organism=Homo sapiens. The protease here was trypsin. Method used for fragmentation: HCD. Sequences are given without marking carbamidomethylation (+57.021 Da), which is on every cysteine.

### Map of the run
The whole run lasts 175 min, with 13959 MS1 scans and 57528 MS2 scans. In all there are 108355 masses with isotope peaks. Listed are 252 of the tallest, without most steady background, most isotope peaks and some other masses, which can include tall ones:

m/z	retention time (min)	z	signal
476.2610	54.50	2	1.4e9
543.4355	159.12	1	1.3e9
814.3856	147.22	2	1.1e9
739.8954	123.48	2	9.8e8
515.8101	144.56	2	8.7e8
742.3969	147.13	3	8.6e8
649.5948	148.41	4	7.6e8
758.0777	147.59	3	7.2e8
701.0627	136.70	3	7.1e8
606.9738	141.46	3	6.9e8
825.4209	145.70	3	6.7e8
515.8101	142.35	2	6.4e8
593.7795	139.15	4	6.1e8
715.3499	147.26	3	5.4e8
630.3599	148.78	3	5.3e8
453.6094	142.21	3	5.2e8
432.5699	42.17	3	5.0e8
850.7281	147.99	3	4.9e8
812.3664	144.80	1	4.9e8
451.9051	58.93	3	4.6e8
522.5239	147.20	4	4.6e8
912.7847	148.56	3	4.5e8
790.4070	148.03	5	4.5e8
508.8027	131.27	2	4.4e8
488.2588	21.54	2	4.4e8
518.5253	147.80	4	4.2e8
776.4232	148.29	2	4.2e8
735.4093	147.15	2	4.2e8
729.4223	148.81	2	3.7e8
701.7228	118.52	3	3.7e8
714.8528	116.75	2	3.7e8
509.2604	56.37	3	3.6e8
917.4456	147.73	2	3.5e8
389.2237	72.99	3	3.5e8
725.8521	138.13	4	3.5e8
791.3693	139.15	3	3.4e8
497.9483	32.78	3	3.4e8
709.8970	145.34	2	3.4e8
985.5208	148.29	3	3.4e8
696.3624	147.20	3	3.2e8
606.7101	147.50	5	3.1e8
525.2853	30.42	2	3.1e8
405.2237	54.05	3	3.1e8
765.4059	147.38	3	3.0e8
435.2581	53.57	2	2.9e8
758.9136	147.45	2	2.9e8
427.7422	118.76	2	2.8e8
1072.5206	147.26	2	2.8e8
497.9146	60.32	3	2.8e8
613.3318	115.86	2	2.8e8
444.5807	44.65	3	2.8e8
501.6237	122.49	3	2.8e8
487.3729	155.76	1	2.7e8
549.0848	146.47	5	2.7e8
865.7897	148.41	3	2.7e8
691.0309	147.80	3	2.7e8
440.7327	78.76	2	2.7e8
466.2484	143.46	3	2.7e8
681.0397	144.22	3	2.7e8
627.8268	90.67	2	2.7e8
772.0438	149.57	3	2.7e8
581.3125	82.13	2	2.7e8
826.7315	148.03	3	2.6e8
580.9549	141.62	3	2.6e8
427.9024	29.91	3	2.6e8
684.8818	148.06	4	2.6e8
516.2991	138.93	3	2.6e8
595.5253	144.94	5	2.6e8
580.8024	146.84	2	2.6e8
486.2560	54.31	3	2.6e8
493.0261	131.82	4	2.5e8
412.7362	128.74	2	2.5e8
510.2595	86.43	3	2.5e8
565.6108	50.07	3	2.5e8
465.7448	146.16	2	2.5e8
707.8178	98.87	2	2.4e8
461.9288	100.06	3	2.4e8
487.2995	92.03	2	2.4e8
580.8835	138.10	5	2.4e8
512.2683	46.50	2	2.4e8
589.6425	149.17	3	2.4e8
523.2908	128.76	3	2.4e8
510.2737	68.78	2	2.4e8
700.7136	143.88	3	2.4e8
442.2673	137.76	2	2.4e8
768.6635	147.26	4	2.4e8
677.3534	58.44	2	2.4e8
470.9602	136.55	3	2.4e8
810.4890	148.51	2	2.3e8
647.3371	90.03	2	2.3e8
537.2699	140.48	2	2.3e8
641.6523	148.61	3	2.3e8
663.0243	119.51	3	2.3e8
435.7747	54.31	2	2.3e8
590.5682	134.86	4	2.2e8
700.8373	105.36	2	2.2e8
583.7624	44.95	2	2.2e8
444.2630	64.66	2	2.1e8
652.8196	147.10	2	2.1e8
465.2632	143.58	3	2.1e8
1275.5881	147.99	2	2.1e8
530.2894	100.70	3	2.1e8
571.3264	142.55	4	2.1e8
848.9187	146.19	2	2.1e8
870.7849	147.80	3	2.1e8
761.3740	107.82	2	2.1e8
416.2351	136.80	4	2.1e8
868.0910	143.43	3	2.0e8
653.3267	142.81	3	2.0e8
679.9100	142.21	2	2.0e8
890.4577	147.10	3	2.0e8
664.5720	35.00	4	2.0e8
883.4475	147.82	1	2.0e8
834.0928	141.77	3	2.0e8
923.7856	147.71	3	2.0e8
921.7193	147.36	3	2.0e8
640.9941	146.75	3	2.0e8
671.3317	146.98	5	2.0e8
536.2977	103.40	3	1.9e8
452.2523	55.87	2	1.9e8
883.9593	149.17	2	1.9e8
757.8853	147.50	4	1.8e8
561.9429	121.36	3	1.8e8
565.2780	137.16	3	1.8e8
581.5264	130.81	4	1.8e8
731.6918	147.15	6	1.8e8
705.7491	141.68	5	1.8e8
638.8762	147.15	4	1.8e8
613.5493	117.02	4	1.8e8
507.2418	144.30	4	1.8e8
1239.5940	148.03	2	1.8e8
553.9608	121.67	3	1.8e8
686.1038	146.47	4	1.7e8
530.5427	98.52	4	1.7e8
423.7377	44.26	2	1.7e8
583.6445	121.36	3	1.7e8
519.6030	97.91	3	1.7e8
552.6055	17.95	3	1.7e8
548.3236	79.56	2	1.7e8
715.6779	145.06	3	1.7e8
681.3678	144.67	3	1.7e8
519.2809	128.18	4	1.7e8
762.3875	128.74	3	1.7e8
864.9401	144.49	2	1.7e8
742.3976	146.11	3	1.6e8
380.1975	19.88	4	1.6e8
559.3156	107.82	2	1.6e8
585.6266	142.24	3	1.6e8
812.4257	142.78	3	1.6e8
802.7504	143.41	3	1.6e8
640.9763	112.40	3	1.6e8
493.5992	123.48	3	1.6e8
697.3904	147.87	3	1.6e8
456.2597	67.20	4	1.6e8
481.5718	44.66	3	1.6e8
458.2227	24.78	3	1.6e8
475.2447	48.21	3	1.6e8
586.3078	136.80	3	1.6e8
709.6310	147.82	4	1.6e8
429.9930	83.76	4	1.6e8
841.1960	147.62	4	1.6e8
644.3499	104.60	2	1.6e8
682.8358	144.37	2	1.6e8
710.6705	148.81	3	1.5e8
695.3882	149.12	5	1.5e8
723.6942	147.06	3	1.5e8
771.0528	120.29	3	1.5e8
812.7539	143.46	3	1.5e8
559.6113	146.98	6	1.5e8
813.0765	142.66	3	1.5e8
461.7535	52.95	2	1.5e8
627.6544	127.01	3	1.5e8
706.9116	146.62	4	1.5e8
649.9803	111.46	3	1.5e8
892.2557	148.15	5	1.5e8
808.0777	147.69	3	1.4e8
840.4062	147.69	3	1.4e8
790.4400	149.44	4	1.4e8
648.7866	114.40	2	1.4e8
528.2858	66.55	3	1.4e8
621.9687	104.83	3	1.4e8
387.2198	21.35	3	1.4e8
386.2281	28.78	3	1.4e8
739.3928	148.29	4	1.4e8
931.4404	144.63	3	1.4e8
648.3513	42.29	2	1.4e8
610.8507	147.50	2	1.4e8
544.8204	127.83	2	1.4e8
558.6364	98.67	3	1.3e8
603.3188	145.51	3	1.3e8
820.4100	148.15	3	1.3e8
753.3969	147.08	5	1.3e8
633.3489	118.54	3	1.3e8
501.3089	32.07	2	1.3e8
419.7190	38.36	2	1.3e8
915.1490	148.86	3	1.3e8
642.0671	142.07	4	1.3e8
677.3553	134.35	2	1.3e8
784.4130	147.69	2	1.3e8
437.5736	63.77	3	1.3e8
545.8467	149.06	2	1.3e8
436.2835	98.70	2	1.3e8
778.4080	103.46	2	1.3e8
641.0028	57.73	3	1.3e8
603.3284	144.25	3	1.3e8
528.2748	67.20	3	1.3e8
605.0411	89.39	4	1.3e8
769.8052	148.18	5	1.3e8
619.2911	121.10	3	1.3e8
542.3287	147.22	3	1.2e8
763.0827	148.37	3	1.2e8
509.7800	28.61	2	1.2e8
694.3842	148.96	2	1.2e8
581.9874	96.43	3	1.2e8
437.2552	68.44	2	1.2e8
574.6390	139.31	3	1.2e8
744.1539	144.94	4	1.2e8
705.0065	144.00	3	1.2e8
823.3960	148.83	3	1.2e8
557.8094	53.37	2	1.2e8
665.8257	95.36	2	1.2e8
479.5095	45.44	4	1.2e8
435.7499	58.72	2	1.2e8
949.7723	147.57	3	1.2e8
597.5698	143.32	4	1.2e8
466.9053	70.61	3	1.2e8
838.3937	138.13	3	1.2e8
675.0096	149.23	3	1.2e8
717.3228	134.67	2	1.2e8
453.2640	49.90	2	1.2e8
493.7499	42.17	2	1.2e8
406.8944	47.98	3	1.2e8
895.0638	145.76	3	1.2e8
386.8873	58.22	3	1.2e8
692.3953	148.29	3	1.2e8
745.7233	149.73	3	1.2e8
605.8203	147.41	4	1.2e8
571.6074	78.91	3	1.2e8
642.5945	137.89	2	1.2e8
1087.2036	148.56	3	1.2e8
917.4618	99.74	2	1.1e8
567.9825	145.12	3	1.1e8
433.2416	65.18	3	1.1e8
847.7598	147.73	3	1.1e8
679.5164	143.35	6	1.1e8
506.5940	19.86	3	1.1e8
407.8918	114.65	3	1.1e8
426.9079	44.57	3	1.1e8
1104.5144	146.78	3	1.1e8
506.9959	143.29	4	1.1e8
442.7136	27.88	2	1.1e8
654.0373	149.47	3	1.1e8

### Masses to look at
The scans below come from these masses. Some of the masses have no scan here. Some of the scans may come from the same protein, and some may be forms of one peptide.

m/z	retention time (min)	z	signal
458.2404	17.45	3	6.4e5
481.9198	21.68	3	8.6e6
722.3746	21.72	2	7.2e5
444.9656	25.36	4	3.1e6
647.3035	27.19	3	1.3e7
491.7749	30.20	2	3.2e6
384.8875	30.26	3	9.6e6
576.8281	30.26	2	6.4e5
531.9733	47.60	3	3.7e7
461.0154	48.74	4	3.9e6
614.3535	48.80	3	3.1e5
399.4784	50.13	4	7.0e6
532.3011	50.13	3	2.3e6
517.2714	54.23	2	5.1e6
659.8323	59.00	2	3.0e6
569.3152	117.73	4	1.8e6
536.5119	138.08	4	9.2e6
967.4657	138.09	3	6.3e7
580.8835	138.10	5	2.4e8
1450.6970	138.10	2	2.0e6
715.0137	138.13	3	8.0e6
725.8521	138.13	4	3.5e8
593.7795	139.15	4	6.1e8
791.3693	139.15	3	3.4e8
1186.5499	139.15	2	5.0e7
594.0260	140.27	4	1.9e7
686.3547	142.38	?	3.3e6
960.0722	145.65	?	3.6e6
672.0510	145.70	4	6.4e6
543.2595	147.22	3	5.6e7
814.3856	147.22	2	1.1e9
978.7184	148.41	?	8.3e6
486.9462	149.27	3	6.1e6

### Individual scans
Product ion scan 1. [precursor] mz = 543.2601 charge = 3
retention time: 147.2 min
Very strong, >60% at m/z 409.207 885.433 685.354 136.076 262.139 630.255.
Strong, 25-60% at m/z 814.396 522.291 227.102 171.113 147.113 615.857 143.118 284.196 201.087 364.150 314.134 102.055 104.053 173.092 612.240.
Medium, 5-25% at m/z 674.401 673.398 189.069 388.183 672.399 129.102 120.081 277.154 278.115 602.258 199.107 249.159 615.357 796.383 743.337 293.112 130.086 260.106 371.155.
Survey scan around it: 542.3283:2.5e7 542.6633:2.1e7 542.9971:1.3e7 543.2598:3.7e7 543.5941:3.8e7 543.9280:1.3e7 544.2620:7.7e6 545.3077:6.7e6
Best candidate: MGAPESGLAEYLFDK
ID confidence: 99%
Protein: Ferritin heavy chain (FTH1, P02794)
Peak annotations: 147.113 is y1, 262.139 is y2, 409.207 is y3, 522.291 is y4, 685.354 is y5, 814.396 is y6, 885.433 is y7, 189.069 is b2, 260.106 is b3, 630.255 is b7, 743.337 is b8, 129.102 is y1-H2O, 130.086 is y1-NH3, 796.383 is y6-H2O, 612.240 is b7-H2O, 602.258 is a7, 143.118 is internal GL-CO, 171.113 is internal GL, 173.092 is internal AE-CO, 199.107 is internal PE-CO, 201.087 is internal AE, 227.102 is internal PE, 249.159 is internal YL-CO, 277.154 is internal YL, 293.112 is internal EY, 314.134 is internal PES, 364.150 is internal AEY, 371.155 is internal PESG, 102.055 is Imm-E, 104.053 is Imm-M, 120.081 is Imm-F, 136.076 is Imm-Y

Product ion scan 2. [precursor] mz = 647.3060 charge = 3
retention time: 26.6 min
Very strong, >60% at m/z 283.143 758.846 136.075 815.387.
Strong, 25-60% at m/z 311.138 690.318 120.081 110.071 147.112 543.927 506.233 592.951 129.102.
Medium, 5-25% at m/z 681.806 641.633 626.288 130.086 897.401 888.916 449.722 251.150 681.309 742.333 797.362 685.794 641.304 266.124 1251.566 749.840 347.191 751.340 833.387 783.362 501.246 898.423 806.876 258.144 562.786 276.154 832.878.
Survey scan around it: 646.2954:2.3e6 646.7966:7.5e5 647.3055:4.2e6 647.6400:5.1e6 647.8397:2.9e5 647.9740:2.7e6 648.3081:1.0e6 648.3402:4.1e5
Best candidate: YFLHQSHEEREHAEK
ID confidence: 99%
Protein: Ferritin heavy chain (FTH1, P02794)
Peak annotations: 147.112 is y1, 276.154 is y2, 347.191 is y3, 449.722 is y7++, 1251.566 is y10, 626.288 is y10++, 690.318 is y11++, 758.846 is y12++, 506.233 is y12+++, 815.387 is y13++, 543.927 is y13+++, 888.916 is y14++, 592.951 is y14+++, 311.138 is b2, 797.362 is b12++, 832.878 is b13++, 897.401 is b14++, 129.102 is y1-H2O, 130.086 is y1-NH3, 258.144 is y2-H2O, 681.309 is y11-H2O++, 681.806 is y11-NH3++, 749.840 is y12-H2O++, 806.876 is y13-NH3++, 283.143 is a2, 641.304 is p-H2O+++, 641.633 is p-NH3+++, 251.150 is internal LH, 266.124 is internal HQ, 110.071 is Imm-H, 120.081 is Imm-F, 136.075 is Imm-Y

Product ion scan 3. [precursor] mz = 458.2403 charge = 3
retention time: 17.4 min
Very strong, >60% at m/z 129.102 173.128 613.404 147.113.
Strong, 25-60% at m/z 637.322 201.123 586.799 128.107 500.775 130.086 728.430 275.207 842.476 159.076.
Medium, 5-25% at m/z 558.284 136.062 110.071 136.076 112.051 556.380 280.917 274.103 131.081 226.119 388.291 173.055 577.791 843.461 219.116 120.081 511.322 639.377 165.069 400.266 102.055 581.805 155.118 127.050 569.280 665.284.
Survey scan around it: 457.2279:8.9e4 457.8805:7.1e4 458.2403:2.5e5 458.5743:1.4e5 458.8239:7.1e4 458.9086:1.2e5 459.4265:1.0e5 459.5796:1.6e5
Best candidate: VTGDGTNDGPALKK
ID confidence: 99%
Protein: Plasma membrane calcium-transporting ATPase 1 (ATP2B1, P20020) (or a close relative)
Peak annotations: 147.113 is y1, 275.207 is y2, 388.291 is y3, 556.380 is y5, 613.404 is y6, 728.430 is y7, 842.476 is y8, 500.775 is y10++, 558.284 is y11++, 586.799 is y12++, 637.322 is y13++, 201.123 is b2, 129.102 is y1-H2O, 130.086 is y1-NH3, 577.791 is y12-H2O++, 173.128 is a2, 131.081 is internal TG-CO, 159.076 is internal TG, 173.055 is internal GD, 226.119 is internal GPA, 274.103 is internal TGD

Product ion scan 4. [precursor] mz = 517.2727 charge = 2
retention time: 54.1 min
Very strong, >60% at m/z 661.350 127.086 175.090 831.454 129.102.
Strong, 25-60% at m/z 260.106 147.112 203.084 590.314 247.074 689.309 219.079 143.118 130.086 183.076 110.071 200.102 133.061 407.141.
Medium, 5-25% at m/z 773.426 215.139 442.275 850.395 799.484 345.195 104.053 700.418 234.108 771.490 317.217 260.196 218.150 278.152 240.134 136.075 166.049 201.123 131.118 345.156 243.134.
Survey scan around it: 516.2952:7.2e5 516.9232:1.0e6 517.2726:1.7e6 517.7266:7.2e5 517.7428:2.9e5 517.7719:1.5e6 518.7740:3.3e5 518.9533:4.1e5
Best candidate: AMGIAGTDVAK
ID confidence: 99%
Protein: Plasma membrane calcium-transporting ATPase 1 (ATP2B1, P20020) (or a close relative)
Peak annotations: 147.112 is y1, 218.150 is y2, 317.217 is y3, 590.314 is y6, 661.350 is y7, 831.454 is y9, 203.084 is b2, 260.106 is b3, 129.102 is y1-H2O, 130.086 is y1-NH3, 201.123 is y2-NH3, 175.090 is a2, 104.053 is Imm-M

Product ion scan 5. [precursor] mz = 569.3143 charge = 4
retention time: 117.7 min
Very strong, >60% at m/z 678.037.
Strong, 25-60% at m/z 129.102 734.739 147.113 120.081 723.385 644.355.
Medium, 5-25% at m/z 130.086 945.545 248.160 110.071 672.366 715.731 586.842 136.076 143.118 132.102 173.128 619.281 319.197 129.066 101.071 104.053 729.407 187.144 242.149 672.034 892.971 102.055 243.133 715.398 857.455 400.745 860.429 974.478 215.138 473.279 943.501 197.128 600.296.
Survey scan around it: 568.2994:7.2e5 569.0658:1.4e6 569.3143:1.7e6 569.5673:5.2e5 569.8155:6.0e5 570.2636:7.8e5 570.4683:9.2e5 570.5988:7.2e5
Best candidate: AGITVRMVTGDNINTARAIATK at M+1
ID confidence: 99%
Protein: Plasma membrane calcium-transporting ATPase 1 (ATP2B1, P20020) (or a close relative)
Peak annotations: 147.113 is y1, 248.160 is y2, 319.197 is y3, 945.545 is y9, 473.279 is y9++, 586.842 is y11++, 644.355 is y12++, 723.385 is y14++, 678.037 is y19+++, 715.731 is y20+++, 734.739 is y21+++, 129.066 is b2, 242.149 is b3, 729.407 is b7, 129.102 is y1-H2O, 130.086 is y1-NH3, 101.071 is a2, 187.144 is internal IT-CO, 197.128 is internal IT-H2O, 215.138 is internal IT, 104.053 is Imm-M

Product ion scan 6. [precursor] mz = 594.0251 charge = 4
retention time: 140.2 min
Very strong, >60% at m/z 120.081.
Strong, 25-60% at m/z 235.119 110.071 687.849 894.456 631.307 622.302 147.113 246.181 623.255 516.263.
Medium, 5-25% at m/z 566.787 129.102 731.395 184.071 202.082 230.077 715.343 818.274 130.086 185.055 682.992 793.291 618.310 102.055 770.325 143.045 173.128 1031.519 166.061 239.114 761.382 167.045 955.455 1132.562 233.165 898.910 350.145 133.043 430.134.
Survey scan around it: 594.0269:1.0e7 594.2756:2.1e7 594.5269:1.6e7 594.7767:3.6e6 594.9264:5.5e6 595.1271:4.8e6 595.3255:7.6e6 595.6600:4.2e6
Best candidate: NDPHLCDFIETHYLN(+0.98)EQVK
ID confidence: 75%
Competing matches: NDPHLCDFIETHYLNEQ(+0.98)VK [20%]
The site of the modification is ambiguous.
Protein: Ferritin heavy chain (FTH1, P02794)
Peak annotations, assuming the first: 147.113 is y1, 246.181 is y2, 618.310 is y5, 731.395 is y6, 894.456 is y7, 1031.519 is y8, 516.263 is y8++, 1132.562 is y9, 566.787 is y9++, 631.307 is y10++, 687.849 is y11++, 761.382 is y12++, 898.910 is y14++, 955.455 is y15++, 682.992 is y16+++, 715.343 is y17+++, 230.077 is b2, 129.102 is y1-H2O, 130.086 is y1-NH3, 622.302 is y10-H2O++, 202.082 is a2, 235.119 is internal PH, 239.114 is internal TH, 350.145 is internal DPH, 770.325 is internal PHLCDF, 102.055 is Imm-E, 110.071 is Imm-H, 120.081 is Imm-F, 133.043 is Imm-C(cam)

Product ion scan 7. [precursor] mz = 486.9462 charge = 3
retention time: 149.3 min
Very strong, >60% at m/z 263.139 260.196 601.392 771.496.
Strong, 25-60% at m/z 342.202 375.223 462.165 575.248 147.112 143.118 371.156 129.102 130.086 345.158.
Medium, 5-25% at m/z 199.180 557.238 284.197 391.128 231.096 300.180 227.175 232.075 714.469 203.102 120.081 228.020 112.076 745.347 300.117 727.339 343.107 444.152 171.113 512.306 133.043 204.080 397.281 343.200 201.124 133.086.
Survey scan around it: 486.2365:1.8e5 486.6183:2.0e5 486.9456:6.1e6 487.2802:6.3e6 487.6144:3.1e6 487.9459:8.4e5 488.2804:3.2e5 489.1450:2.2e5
Best candidate: TECALLGLLLDLK
ID confidence: 99%
Protein: Plasma membrane calcium-transporting ATPase 1 (ATP2B1, P20020)
Peak annotations: 147.112 is y1, 260.196 is y2, 375.223 is y3, 601.392 is y5, 714.469 is y6, 771.496 is y7, 231.096 is b2, 391.128 is b3, 462.165 is b4, 575.248 is b5, 745.347 is b7, 129.102 is y1-H2O, 130.086 is y1-NH3, 444.152 is b4-H2O, 557.238 is b5-H2O, 727.339 is b7-H2O, 203.102 is a2, 143.118 is internal LG-CO, 171.113 is internal LG, 199.180 is internal LL-CO, 204.080 is internal CA-CO, 227.175 is internal LL, 232.075 is internal CA, 284.197 is internal LLG, 342.202 is internal LLD, 345.158 is internal CAL, 397.281 is internal LLGL, 133.043 is Imm-C(cam)

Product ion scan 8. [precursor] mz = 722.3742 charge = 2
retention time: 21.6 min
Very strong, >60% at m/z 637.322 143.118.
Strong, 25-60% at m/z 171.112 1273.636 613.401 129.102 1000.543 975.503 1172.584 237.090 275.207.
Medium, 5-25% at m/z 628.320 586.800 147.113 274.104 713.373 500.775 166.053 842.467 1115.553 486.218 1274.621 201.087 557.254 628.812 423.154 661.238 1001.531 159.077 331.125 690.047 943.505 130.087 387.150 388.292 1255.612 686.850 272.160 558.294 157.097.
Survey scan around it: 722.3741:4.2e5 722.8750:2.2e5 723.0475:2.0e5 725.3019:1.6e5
Against scan 3, the neutral mass is about 71.03 Da heavier. Shared peaks include that scan's y2, y3, y6, y8, y10++, y11++, y12++ and y13++. Moved by the same mass: that scan's b2 to 272.160 (b3 here).
Best candidate: AVTGDGTNDGPALKK
ID confidence: 99%
Protein: Plasma membrane calcium-transporting ATPase 1 (ATP2B1, P20020) (or a close relative)
Peak annotations: 147.113 is y1, 275.207 is y2, 388.292 is y3, 613.401 is y6, 842.467 is y8, 943.505 is y9, 1000.543 is y10, 500.775 is y10++, 1115.553 is y11, 558.294 is y11++, 1172.584 is y12, 586.800 is y12++, 1273.636 is y13, 637.322 is y13++, 686.850 is y14++, 171.112 is b2, 272.160 is b3, 129.102 is y1-H2O, 130.087 is y1-NH3, 1255.612 is y13-H2O, 628.320 is y13-H2O++, 628.812 is y13-NH3++, 143.118 is a2, 713.373 is p-H2O++, 159.077 is internal TG, 274.104 is internal TGD, 331.125 is internal TND

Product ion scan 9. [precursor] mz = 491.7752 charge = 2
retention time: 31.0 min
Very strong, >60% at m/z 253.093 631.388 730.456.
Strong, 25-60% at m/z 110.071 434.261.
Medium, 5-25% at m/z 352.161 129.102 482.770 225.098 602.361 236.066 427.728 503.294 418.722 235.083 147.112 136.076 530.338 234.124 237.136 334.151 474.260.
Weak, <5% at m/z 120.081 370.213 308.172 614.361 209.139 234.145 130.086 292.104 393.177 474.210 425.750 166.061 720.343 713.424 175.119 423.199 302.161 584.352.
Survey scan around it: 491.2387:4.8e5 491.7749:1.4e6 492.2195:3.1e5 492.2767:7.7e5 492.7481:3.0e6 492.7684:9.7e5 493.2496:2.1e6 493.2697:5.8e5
Best candidate: DHVTNLRK
ID confidence: 99%
Protein: Ferritin heavy chain (FTH1, P02794)
Peak annotations: 147.112 is y1, 530.338 is y4, 631.388 is y5, 730.456 is y6, 434.261 is y7++, 253.093 is b2, 352.161 is b3, 418.722 is b7++, 129.102 is y1-H2O, 130.086 is y1-NH3, 614.361 is y5-NH3, 713.424 is y6-NH3, 425.750 is y7-NH3++, 235.083 is b2-H2O, 334.151 is b3-H2O, 225.098 is a2, 482.770 is p-H2O++, 209.139 is internal HV-CO, 237.136 is internal HV, 110.071 is Imm-H

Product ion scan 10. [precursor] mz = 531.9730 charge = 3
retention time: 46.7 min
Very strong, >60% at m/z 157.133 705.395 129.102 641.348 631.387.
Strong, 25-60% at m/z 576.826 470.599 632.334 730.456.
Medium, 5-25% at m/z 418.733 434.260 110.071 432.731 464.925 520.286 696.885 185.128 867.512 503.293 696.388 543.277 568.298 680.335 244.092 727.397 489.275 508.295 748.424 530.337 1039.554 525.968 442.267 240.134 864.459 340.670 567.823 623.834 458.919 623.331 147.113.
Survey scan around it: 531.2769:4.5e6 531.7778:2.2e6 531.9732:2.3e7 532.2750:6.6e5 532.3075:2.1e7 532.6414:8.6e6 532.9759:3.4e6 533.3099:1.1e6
Relative to scan 9, the neutral mass is about 611.36 Da heavier. Shared peaks include scan 9's y1, y4, y5, y6 and y7++. Moved by the same mass: that scan's b2 to 864.459 (b8 here).
Best candidate: AIKELGDHVTNLRK
ID confidence: 99%
Protein: Ferritin heavy chain (FTH1, P02794)
Peak annotations: 147.113 is y1, 530.337 is y4, 631.387 is y5, 730.456 is y6, 867.512 is y7, 434.260 is y7++, 1039.554 is y9, 520.286 is y9++, 576.826 is y10++, 641.348 is y11++, 705.395 is y12++, 470.599 is y12+++, 508.295 is y13+++, 185.128 is b2, 442.267 is b4, 727.397 is b7, 864.459 is b8, 432.731 is b8++, 129.102 is y1-H2O, 567.823 is y10-H2O++, 696.388 is y12-H2O++, 696.885 is y12-NH3++, 157.133 is a2, 525.968 is p-H2O+++, 110.071 is Imm-H

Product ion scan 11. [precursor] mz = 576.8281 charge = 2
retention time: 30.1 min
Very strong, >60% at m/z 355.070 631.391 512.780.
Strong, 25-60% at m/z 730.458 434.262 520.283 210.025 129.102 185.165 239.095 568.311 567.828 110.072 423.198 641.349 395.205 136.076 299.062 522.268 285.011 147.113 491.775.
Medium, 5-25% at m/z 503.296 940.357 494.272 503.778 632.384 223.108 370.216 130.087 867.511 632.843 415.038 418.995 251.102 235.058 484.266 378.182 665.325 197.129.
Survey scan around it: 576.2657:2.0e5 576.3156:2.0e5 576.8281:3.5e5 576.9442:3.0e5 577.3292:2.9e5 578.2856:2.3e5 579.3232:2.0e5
Against scan 9, the neutral mass is about 170.11 Da heavier. Shared peaks include that scan's y1, y5, y6 and y7++. Shifted by that mass, divided by the ion's charge: that scan's b2 to 423.198 (b4 here), b3 to 522.268 (b5 here), b7++ to 503.778 (b9++ here).
Best candidate: LGDHVTNLRK
ID confidence: 99%
Protein: Ferritin heavy chain (FTH1, P02794)
Peak annotations: 147.113 is y1, 631.391 is y5, 730.458 is y6, 867.511 is y7, 434.262 is y7++, 491.775 is y8++, 520.283 is y9++, 423.198 is b4, 522.268 is b5, 503.778 is b9++, 129.102 is y1-H2O, 130.087 is y1-NH3, 395.205 is a4, 494.272 is a5, 567.828 is p-H2O++, 568.311 is p-NH3++, 110.072 is Imm-H

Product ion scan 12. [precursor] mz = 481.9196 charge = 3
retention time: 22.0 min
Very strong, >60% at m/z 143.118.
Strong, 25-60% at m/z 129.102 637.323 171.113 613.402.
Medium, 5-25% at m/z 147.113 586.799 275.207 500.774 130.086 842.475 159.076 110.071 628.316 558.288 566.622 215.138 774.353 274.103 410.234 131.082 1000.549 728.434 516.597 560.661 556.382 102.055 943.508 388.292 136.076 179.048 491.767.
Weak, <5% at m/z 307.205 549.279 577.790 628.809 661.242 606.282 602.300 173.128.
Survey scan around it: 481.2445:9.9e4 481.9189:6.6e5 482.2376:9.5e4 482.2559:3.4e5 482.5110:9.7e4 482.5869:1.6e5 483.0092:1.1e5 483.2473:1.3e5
The same neutral mass as scan 8, in a different charge state and at about the same time. Recurring here: scan 8's y3, y6, y8, y10, y10++, y11++, y12++ and y13++.
Best candidate: AVTGDGTNDGPALKK
ID confidence: 99%
Protein: Plasma membrane calcium-transporting ATPase 1 (ATP2B1, P20020) (or a close relative)
Peak annotations: 147.113 is y1, 275.207 is y2, 388.292 is y3, 556.382 is y5, 613.402 is y6, 307.205 is y6++, 728.434 is y7, 842.475 is y8, 1000.549 is y10, 500.774 is y10++, 558.288 is y11++, 586.799 is y12++, 637.323 is y13++, 171.113 is b2, 129.102 is y1-H2O, 130.086 is y1-NH3, 491.767 is y10-H2O++, 549.279 is y11-H2O++, 577.790 is y12-H2O++, 628.316 is y13-H2O++, 628.809 is y13-NH3++, 143.118 is a2, 131.082 is internal TG-CO, 159.076 is internal TG, 274.103 is internal TGD

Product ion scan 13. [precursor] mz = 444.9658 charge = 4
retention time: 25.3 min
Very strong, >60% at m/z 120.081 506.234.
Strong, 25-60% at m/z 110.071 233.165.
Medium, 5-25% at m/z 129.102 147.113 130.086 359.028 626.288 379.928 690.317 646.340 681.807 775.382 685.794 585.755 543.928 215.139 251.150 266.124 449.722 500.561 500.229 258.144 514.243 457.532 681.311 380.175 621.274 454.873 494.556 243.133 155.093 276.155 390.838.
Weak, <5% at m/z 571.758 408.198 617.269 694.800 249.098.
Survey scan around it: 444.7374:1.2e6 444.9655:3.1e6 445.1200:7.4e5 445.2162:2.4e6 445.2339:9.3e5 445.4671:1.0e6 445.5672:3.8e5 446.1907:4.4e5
Compared with scan 2, this peptide measures about 163.06 Da lighter. The peaks in common include that scan's y1, y2, y7++, y10++, y11++, y12+++ and y13+++.
Best candidate: FLHQSHEEREHAEK
ID confidence: 99%
Protein: Ferritin heavy chain (FTH1, P02794)
Peak annotations: 147.113 is y1, 276.155 is y2, 449.722 is y7++, 514.243 is y8++, 626.288 is y10++, 690.317 is y11++, 506.234 is y12+++, 379.928 is y12++++, 543.928 is y13+++, 408.198 is y13++++, 129.102 is y1-H2O, 130.086 is y1-NH3, 258.144 is y2-H2O, 681.311 is y11-H2O++, 681.807 is y11-NH3++, 233.165 is a2, 251.150 is internal LH, 266.124 is internal HQ, 110.071 is Imm-H, 120.081 is Imm-F, 380.175 is y12++++ M+1

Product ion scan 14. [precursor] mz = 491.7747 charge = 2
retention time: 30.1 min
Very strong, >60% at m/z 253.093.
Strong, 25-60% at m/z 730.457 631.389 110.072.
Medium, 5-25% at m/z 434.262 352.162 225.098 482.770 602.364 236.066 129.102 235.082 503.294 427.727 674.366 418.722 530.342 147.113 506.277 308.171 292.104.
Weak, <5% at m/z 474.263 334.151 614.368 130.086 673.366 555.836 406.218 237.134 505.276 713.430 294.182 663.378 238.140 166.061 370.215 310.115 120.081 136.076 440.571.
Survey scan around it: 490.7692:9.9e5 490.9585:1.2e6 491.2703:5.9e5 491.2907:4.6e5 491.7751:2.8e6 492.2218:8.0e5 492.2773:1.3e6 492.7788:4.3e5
Same precursor as scan 9. Shared peaks include scan 9's b2, b3, b7++, y1, y4, y5, y6 and y7++.
Best candidate: DHVTNLRK
ID confidence: 99%
Protein: Ferritin heavy chain (FTH1, P02794)
Peak annotations: 147.113 is y1, 530.342 is y4, 631.389 is y5, 730.457 is y6, 434.262 is y7++, 253.093 is b2, 352.162 is b3, 418.722 is b7++, 129.102 is y1-H2O, 130.086 is y1-NH3, 614.368 is y5-NH3, 713.430 is y6-NH3, 235.082 is b2-H2O, 334.151 is b3-H2O, 225.098 is a2, 482.770 is p-H2O++, 237.134 is internal HV, 110.072 is Imm-H

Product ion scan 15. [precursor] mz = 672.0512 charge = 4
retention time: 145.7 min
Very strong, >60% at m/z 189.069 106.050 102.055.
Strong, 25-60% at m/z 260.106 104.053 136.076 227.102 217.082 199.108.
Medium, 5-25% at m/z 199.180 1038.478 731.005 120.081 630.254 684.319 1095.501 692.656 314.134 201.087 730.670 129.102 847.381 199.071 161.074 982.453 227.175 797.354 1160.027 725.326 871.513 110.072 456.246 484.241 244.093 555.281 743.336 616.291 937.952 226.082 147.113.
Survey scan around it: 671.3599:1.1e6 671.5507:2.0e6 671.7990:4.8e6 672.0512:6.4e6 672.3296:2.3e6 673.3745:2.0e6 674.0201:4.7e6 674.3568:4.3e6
Best candidate: MGAPESGLAEYLFDKHTLGDSDNES at M+2
ID confidence: 60%
Protein: Ferritin heavy chain (FTH1, P02794), if the peptide is right
Peak annotations: 106.050 is y1, 189.069 is b2, 260.106 is b3, 630.254 is b7, 743.336 is b8, 217.082 is y2-H2O, 725.326 is b8-H2O, 161.074 is a2, 199.108 is internal PE-CO, 201.087 is internal AE, 226.082 is internal NE-H2O, 227.102 is internal PE, 244.093 is internal NE, 314.134 is internal PES, 484.241 is internal PESGL, 555.281 is internal PESGLA, 102.055 is Imm-E, 104.053 is Imm-M, 110.072 is Imm-H, 120.081 is Imm-F, 136.076 is Imm-Y

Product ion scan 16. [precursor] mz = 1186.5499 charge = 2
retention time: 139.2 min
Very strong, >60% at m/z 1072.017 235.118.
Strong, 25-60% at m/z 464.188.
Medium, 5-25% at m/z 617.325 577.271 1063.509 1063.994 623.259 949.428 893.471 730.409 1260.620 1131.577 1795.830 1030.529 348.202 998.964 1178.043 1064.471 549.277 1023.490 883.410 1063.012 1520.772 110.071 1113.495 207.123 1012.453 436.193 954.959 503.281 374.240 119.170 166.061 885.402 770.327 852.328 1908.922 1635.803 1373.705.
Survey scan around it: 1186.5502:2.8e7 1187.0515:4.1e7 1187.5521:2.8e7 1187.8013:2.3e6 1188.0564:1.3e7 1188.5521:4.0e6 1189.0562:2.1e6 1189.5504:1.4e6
Best candidate: NDPHLCDFIETHYLNEQVK
ID confidence: 99%
Protein: Ferritin heavy chain (FTH1, P02794)
Peak annotations: 374.240 is y3, 503.281 is y4, 617.325 is y5, 730.409 is y6, 893.471 is y7, 1030.529 is y8, 1131.577 is y9, 1260.620 is y10, 1373.705 is y11, 1520.772 is y12, 1635.803 is y13, 1795.830 is y14, 1908.922 is y15, 954.959 is y15++, 1023.490 is y16++, 1072.017 is y17++, 464.188 is b4, 577.271 is b5, 852.328 is b7, 1113.495 is b18++, 1063.012 is y17-H2O++, 1063.509 is y17-NH3++, 436.193 is a4, 549.277 is a5, 1178.043 is p-NH3++, 207.123 is internal PH-CO, 235.118 is internal PH, 348.202 is internal PHL, 623.259 is internal PHLCD, 770.327 is internal PHLCDF, 110.071 is Imm-H

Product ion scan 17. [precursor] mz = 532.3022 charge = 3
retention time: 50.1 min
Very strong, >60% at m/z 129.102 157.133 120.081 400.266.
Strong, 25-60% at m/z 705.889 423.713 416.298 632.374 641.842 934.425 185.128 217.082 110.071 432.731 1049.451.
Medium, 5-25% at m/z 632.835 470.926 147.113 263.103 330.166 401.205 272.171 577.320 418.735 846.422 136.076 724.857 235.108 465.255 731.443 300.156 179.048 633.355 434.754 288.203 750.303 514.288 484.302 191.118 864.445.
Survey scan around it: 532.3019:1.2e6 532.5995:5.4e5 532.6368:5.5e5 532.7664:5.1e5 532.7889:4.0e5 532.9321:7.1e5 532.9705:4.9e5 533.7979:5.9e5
Compared with scan 10, the neutral mass is about 0.99 Da heavier. The peaks in common include scan 10's b2, b8++ and y1. Moved by the same mass, divided by the ion's charge: that scan's y5 to 632.374, y6 to 731.443, y7++ to 434.754, y10++ to 577.320, y11++ to 641.842.
Best candidate: AIKELGDHVTN(+0.98)LRK
ID confidence: 99%
Protein: Ferritin heavy chain (FTH1, P02794)
Peak annotations: 147.113 is y1, 416.298 is y3, 632.374 is y5, 731.443 is y6, 434.754 is y7++, 577.320 is y10++, 641.842 is y11++, 705.889 is y12++, 470.926 is y12+++, 185.128 is b2, 432.731 is b8++, 129.102 is y1-H2O, 632.835 is y11-H2O++, 157.133 is a2, 217.082 is internal TN(+0.98), 300.156 is internal ELG, 330.166 is internal TN(+0.98)L, 110.071 is Imm-H

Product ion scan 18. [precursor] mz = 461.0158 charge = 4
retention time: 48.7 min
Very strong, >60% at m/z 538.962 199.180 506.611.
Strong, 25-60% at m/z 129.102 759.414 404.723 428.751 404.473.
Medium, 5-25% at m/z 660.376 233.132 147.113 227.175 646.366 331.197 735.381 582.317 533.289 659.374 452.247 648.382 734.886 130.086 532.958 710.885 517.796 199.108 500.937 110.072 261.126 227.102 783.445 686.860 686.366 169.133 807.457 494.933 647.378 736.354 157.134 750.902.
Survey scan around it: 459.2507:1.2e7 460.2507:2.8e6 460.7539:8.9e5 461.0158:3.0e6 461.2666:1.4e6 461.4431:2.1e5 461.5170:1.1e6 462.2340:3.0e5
Best candidate: ILPPEKEGGLPRHVGNK
ID confidence: 99%
Protein: Plasma membrane calcium-transporting ATPase 1 (ATP2B1, P20020)
Peak annotations: 147.113 is y1, 582.317 is y11++, 646.366 is y12++, 710.885 is y13++, 759.414 is y14++, 506.611 is y14+++, 538.962 is y15+++, 404.473 is y15++++, 227.175 is b2, 807.457 is b7, 517.796 is b10++, 129.102 is y1-H2O, 130.086 is y1-NH3, 750.902 is y14-NH3++, 331.197 is b6-NH3++, 452.247 is b9-H2O++, 199.180 is a2, 199.108 is internal PE-CO, 227.102 is internal PE, 110.072 is Imm-H, 404.723 is y15++++ M+1

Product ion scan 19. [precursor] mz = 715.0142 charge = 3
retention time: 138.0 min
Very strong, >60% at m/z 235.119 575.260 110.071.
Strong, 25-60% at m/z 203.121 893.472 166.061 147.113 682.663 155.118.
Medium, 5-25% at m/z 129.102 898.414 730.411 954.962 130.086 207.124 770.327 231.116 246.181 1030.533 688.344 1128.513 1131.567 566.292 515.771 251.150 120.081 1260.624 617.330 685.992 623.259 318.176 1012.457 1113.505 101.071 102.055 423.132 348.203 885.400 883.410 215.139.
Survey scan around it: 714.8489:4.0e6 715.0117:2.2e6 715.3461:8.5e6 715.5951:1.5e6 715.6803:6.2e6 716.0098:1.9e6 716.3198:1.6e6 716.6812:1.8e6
Relative to scan 16, the neutral mass is about 229.06 Da lighter. The peaks in common include that scan's y5, y6, y7, y8, y9, y10 and y15++. Shifted by that mass: scan 16's b4 to 235.119 (b2 here), b5 to 348.203 (b3 here), b7 to 623.259 (b5 here).
Best candidate: PHLCDFIETHYLNEQVK
ID confidence: 99%
Protein: Ferritin heavy chain (FTH1, P02794)
Peak annotations: 147.113 is y1, 246.181 is y2, 617.330 is y5, 730.411 is y6, 893.472 is y7, 1030.533 is y8, 515.771 is y8++, 1131.567 is y9, 566.292 is y9++, 1260.624 is y10, 898.414 is y14++, 954.962 is y15++, 682.663 is y16+++, 235.119 is b2, 348.203 is b3, 623.259 is b5, 770.327 is b6, 883.410 is b7, 1012.457 is b8, 1113.505 is b9, 885.400 is b14++, 129.102 is y1-H2O, 130.086 is y1-NH3, 207.124 is a2, 251.150 is internal HL, 423.132 is internal CDF, 101.071 is Imm-Q, 102.055 is Imm-E, 110.071 is Imm-H, 120.081 is Imm-F

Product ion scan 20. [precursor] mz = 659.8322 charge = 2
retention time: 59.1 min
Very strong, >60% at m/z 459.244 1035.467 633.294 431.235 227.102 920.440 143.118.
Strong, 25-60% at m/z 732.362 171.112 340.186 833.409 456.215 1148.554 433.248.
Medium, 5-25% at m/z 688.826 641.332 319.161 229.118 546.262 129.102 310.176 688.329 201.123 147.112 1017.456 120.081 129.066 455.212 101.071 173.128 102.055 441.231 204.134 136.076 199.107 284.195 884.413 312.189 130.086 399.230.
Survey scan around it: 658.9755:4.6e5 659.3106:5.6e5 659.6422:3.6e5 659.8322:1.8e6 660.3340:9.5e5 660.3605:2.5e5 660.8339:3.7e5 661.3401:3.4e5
Best candidate: GIIDSTVSDQRQ
ID confidence: 99%
Protein: Plasma membrane calcium-transporting ATPase 1 (ATP2B1, P20020)
Peak annotations: 431.235 is y3, 546.262 is y4, 633.294 is y5, 732.362 is y6, 833.409 is y7, 920.440 is y8, 1035.467 is y9, 1148.554 is y10, 171.112 is b2, 284.195 is b3, 129.066 is y1-H2O, 1017.456 is y9-H2O, 143.118 is a2, 173.128 is internal TV-CO, 201.123 is internal TV, 229.118 is internal ID, 101.071 is Imm-Q

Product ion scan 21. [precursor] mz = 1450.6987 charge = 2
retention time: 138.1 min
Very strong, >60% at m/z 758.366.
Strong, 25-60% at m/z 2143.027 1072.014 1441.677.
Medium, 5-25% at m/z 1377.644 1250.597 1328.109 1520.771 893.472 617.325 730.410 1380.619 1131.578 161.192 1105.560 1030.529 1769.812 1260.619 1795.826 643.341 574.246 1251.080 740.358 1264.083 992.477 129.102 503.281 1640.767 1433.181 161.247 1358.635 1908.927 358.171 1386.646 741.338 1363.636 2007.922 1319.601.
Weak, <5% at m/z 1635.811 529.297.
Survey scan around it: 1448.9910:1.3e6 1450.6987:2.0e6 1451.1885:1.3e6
Against scan 16, this peptide measures about 528.30 Da heavier. The peaks in common include that scan's y8, y9, y10, y12, y13, y14, y15 and y17++. Shifted by that mass, divided by the ion's charge: that scan's b4 to 992.477 (b9 here), b5 to 1105.560 (b10 here), b7 to 1380.619 (b12 here), b18++ to 1377.644 (b23++ here).
Best candidate: LATDKNDPHLCDFIETHYLNEQVK
ID confidence: 99%
Protein: Ferritin heavy chain (FTH1, P02794)
Peak annotations: 503.281 is y4, 617.325 is y5, 730.410 is y6, 893.472 is y7, 1030.529 is y8, 1131.578 is y9, 1260.619 is y10, 1520.771 is y12, 1635.811 is y13, 1795.826 is y14, 1908.927 is y15, 2143.027 is y17, 1072.014 is y17++, 1250.597 is y20++, 1358.635 is y22++, 529.297 is b5, 643.341 is b6, 758.366 is b7, 992.477 is b9, 1105.560 is b10, 1380.619 is b12, 1640.767 is b14, 1769.812 is b15, 2007.922 is b17, 1264.083 is b21++, 1328.109 is b22++, 1377.644 is b23++, 129.102 is y1-H2O, 740.358 is b7-H2O, 741.338 is b7-NH3, 1319.601 is b22-NH3++, 1441.677 is p-H2O++, 358.171 is internal DKN

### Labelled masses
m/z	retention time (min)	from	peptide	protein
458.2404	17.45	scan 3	VTGDGTNDGPALKK	ATP2B1 (or a close relative)
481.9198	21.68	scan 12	AVTGDGTNDGPALKK	ATP2B1 (or a close relative)
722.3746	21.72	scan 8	AVTGDGTNDGPALKK	ATP2B1 (or a close relative)
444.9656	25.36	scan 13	FLHQSHEEREHAEK	FTH1
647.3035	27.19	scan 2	YFLHQSHEEREHAEK	FTH1
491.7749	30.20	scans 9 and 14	DHVTNLRK	FTH1
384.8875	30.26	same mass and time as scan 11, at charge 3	LGDHVTNLRK	FTH1
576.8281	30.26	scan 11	LGDHVTNLRK	FTH1
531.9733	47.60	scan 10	AIKELGDHVTNLRK	FTH1
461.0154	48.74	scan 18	ILPPEKEGGLPRHVGNK	ATP2B1
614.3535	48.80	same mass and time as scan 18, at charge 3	ILPPEKEGGLPRHVGNK	ATP2B1
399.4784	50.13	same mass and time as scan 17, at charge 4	AIKELGDHVTN(+0.98)LRK	FTH1
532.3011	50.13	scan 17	AIKELGDHVTN(+0.98)LRK	FTH1
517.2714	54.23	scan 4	AMGIAGTDVAK	ATP2B1 (or a close relative)
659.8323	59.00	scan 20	GIIDSTVSDQRQ	ATP2B1
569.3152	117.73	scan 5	AGITVRMVTGDNINTARAIATK at M+1	ATP2B1 (or a close relative)
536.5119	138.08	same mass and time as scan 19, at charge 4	PHLCDFIETHYLNEQVK	FTH1
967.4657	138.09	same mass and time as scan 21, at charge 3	LATDKNDPHLCDFIETHYLNEQVK	FTH1
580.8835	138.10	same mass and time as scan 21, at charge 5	LATDKNDPHLCDFIETHYLNEQVK	FTH1
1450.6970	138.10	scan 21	LATDKNDPHLCDFIETHYLNEQVK	FTH1
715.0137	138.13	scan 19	PHLCDFIETHYLNEQVK	FTH1
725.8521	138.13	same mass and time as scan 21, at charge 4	LATDKNDPHLCDFIETHYLNEQVK	FTH1
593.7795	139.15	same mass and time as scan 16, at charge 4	NDPHLCDFIETHYLNEQVK	FTH1
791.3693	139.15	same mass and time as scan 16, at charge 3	NDPHLCDFIETHYLNEQVK	FTH1
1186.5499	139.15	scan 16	NDPHLCDFIETHYLNEQVK	FTH1
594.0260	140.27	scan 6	NDPHLCDFIETHYLN(+0.98)EQVK (site uncertain)	FTH1
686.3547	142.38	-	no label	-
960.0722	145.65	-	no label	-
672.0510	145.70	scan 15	MGAPESGLAEYLFDKHTLGDSDNES at M+2 (uncertain)	FTH1, if the peptide is right
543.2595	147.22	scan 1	MGAPESGLAEYLFDK	FTH1
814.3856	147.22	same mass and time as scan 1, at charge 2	MGAPESGLAEYLFDK	FTH1
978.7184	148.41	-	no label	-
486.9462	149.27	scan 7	TECALLGLLLDLK	ATP2B1

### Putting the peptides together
- Scans 1, 2, 6, 9, 10, 11, 13, 14, 16, 17, 19 and 21: 9 peptides of Ferritin heavy chain (FTH1, P02794). These scans cover residues 55-69 and 121-173 of its 183 residues. Scan 15 may belong here too.
- Scans 3, 4, 5, 7, 8, 12, 18 and 20: 7 peptides of Plasma membrane calcium-transporting ATPase 1 (ATP2B1, P20020). These scans cover residues 528-557, 700-721, 779-790, 793-807 and 813-823 of its 1220 residues. 4 of the peptides could also come from a close relative.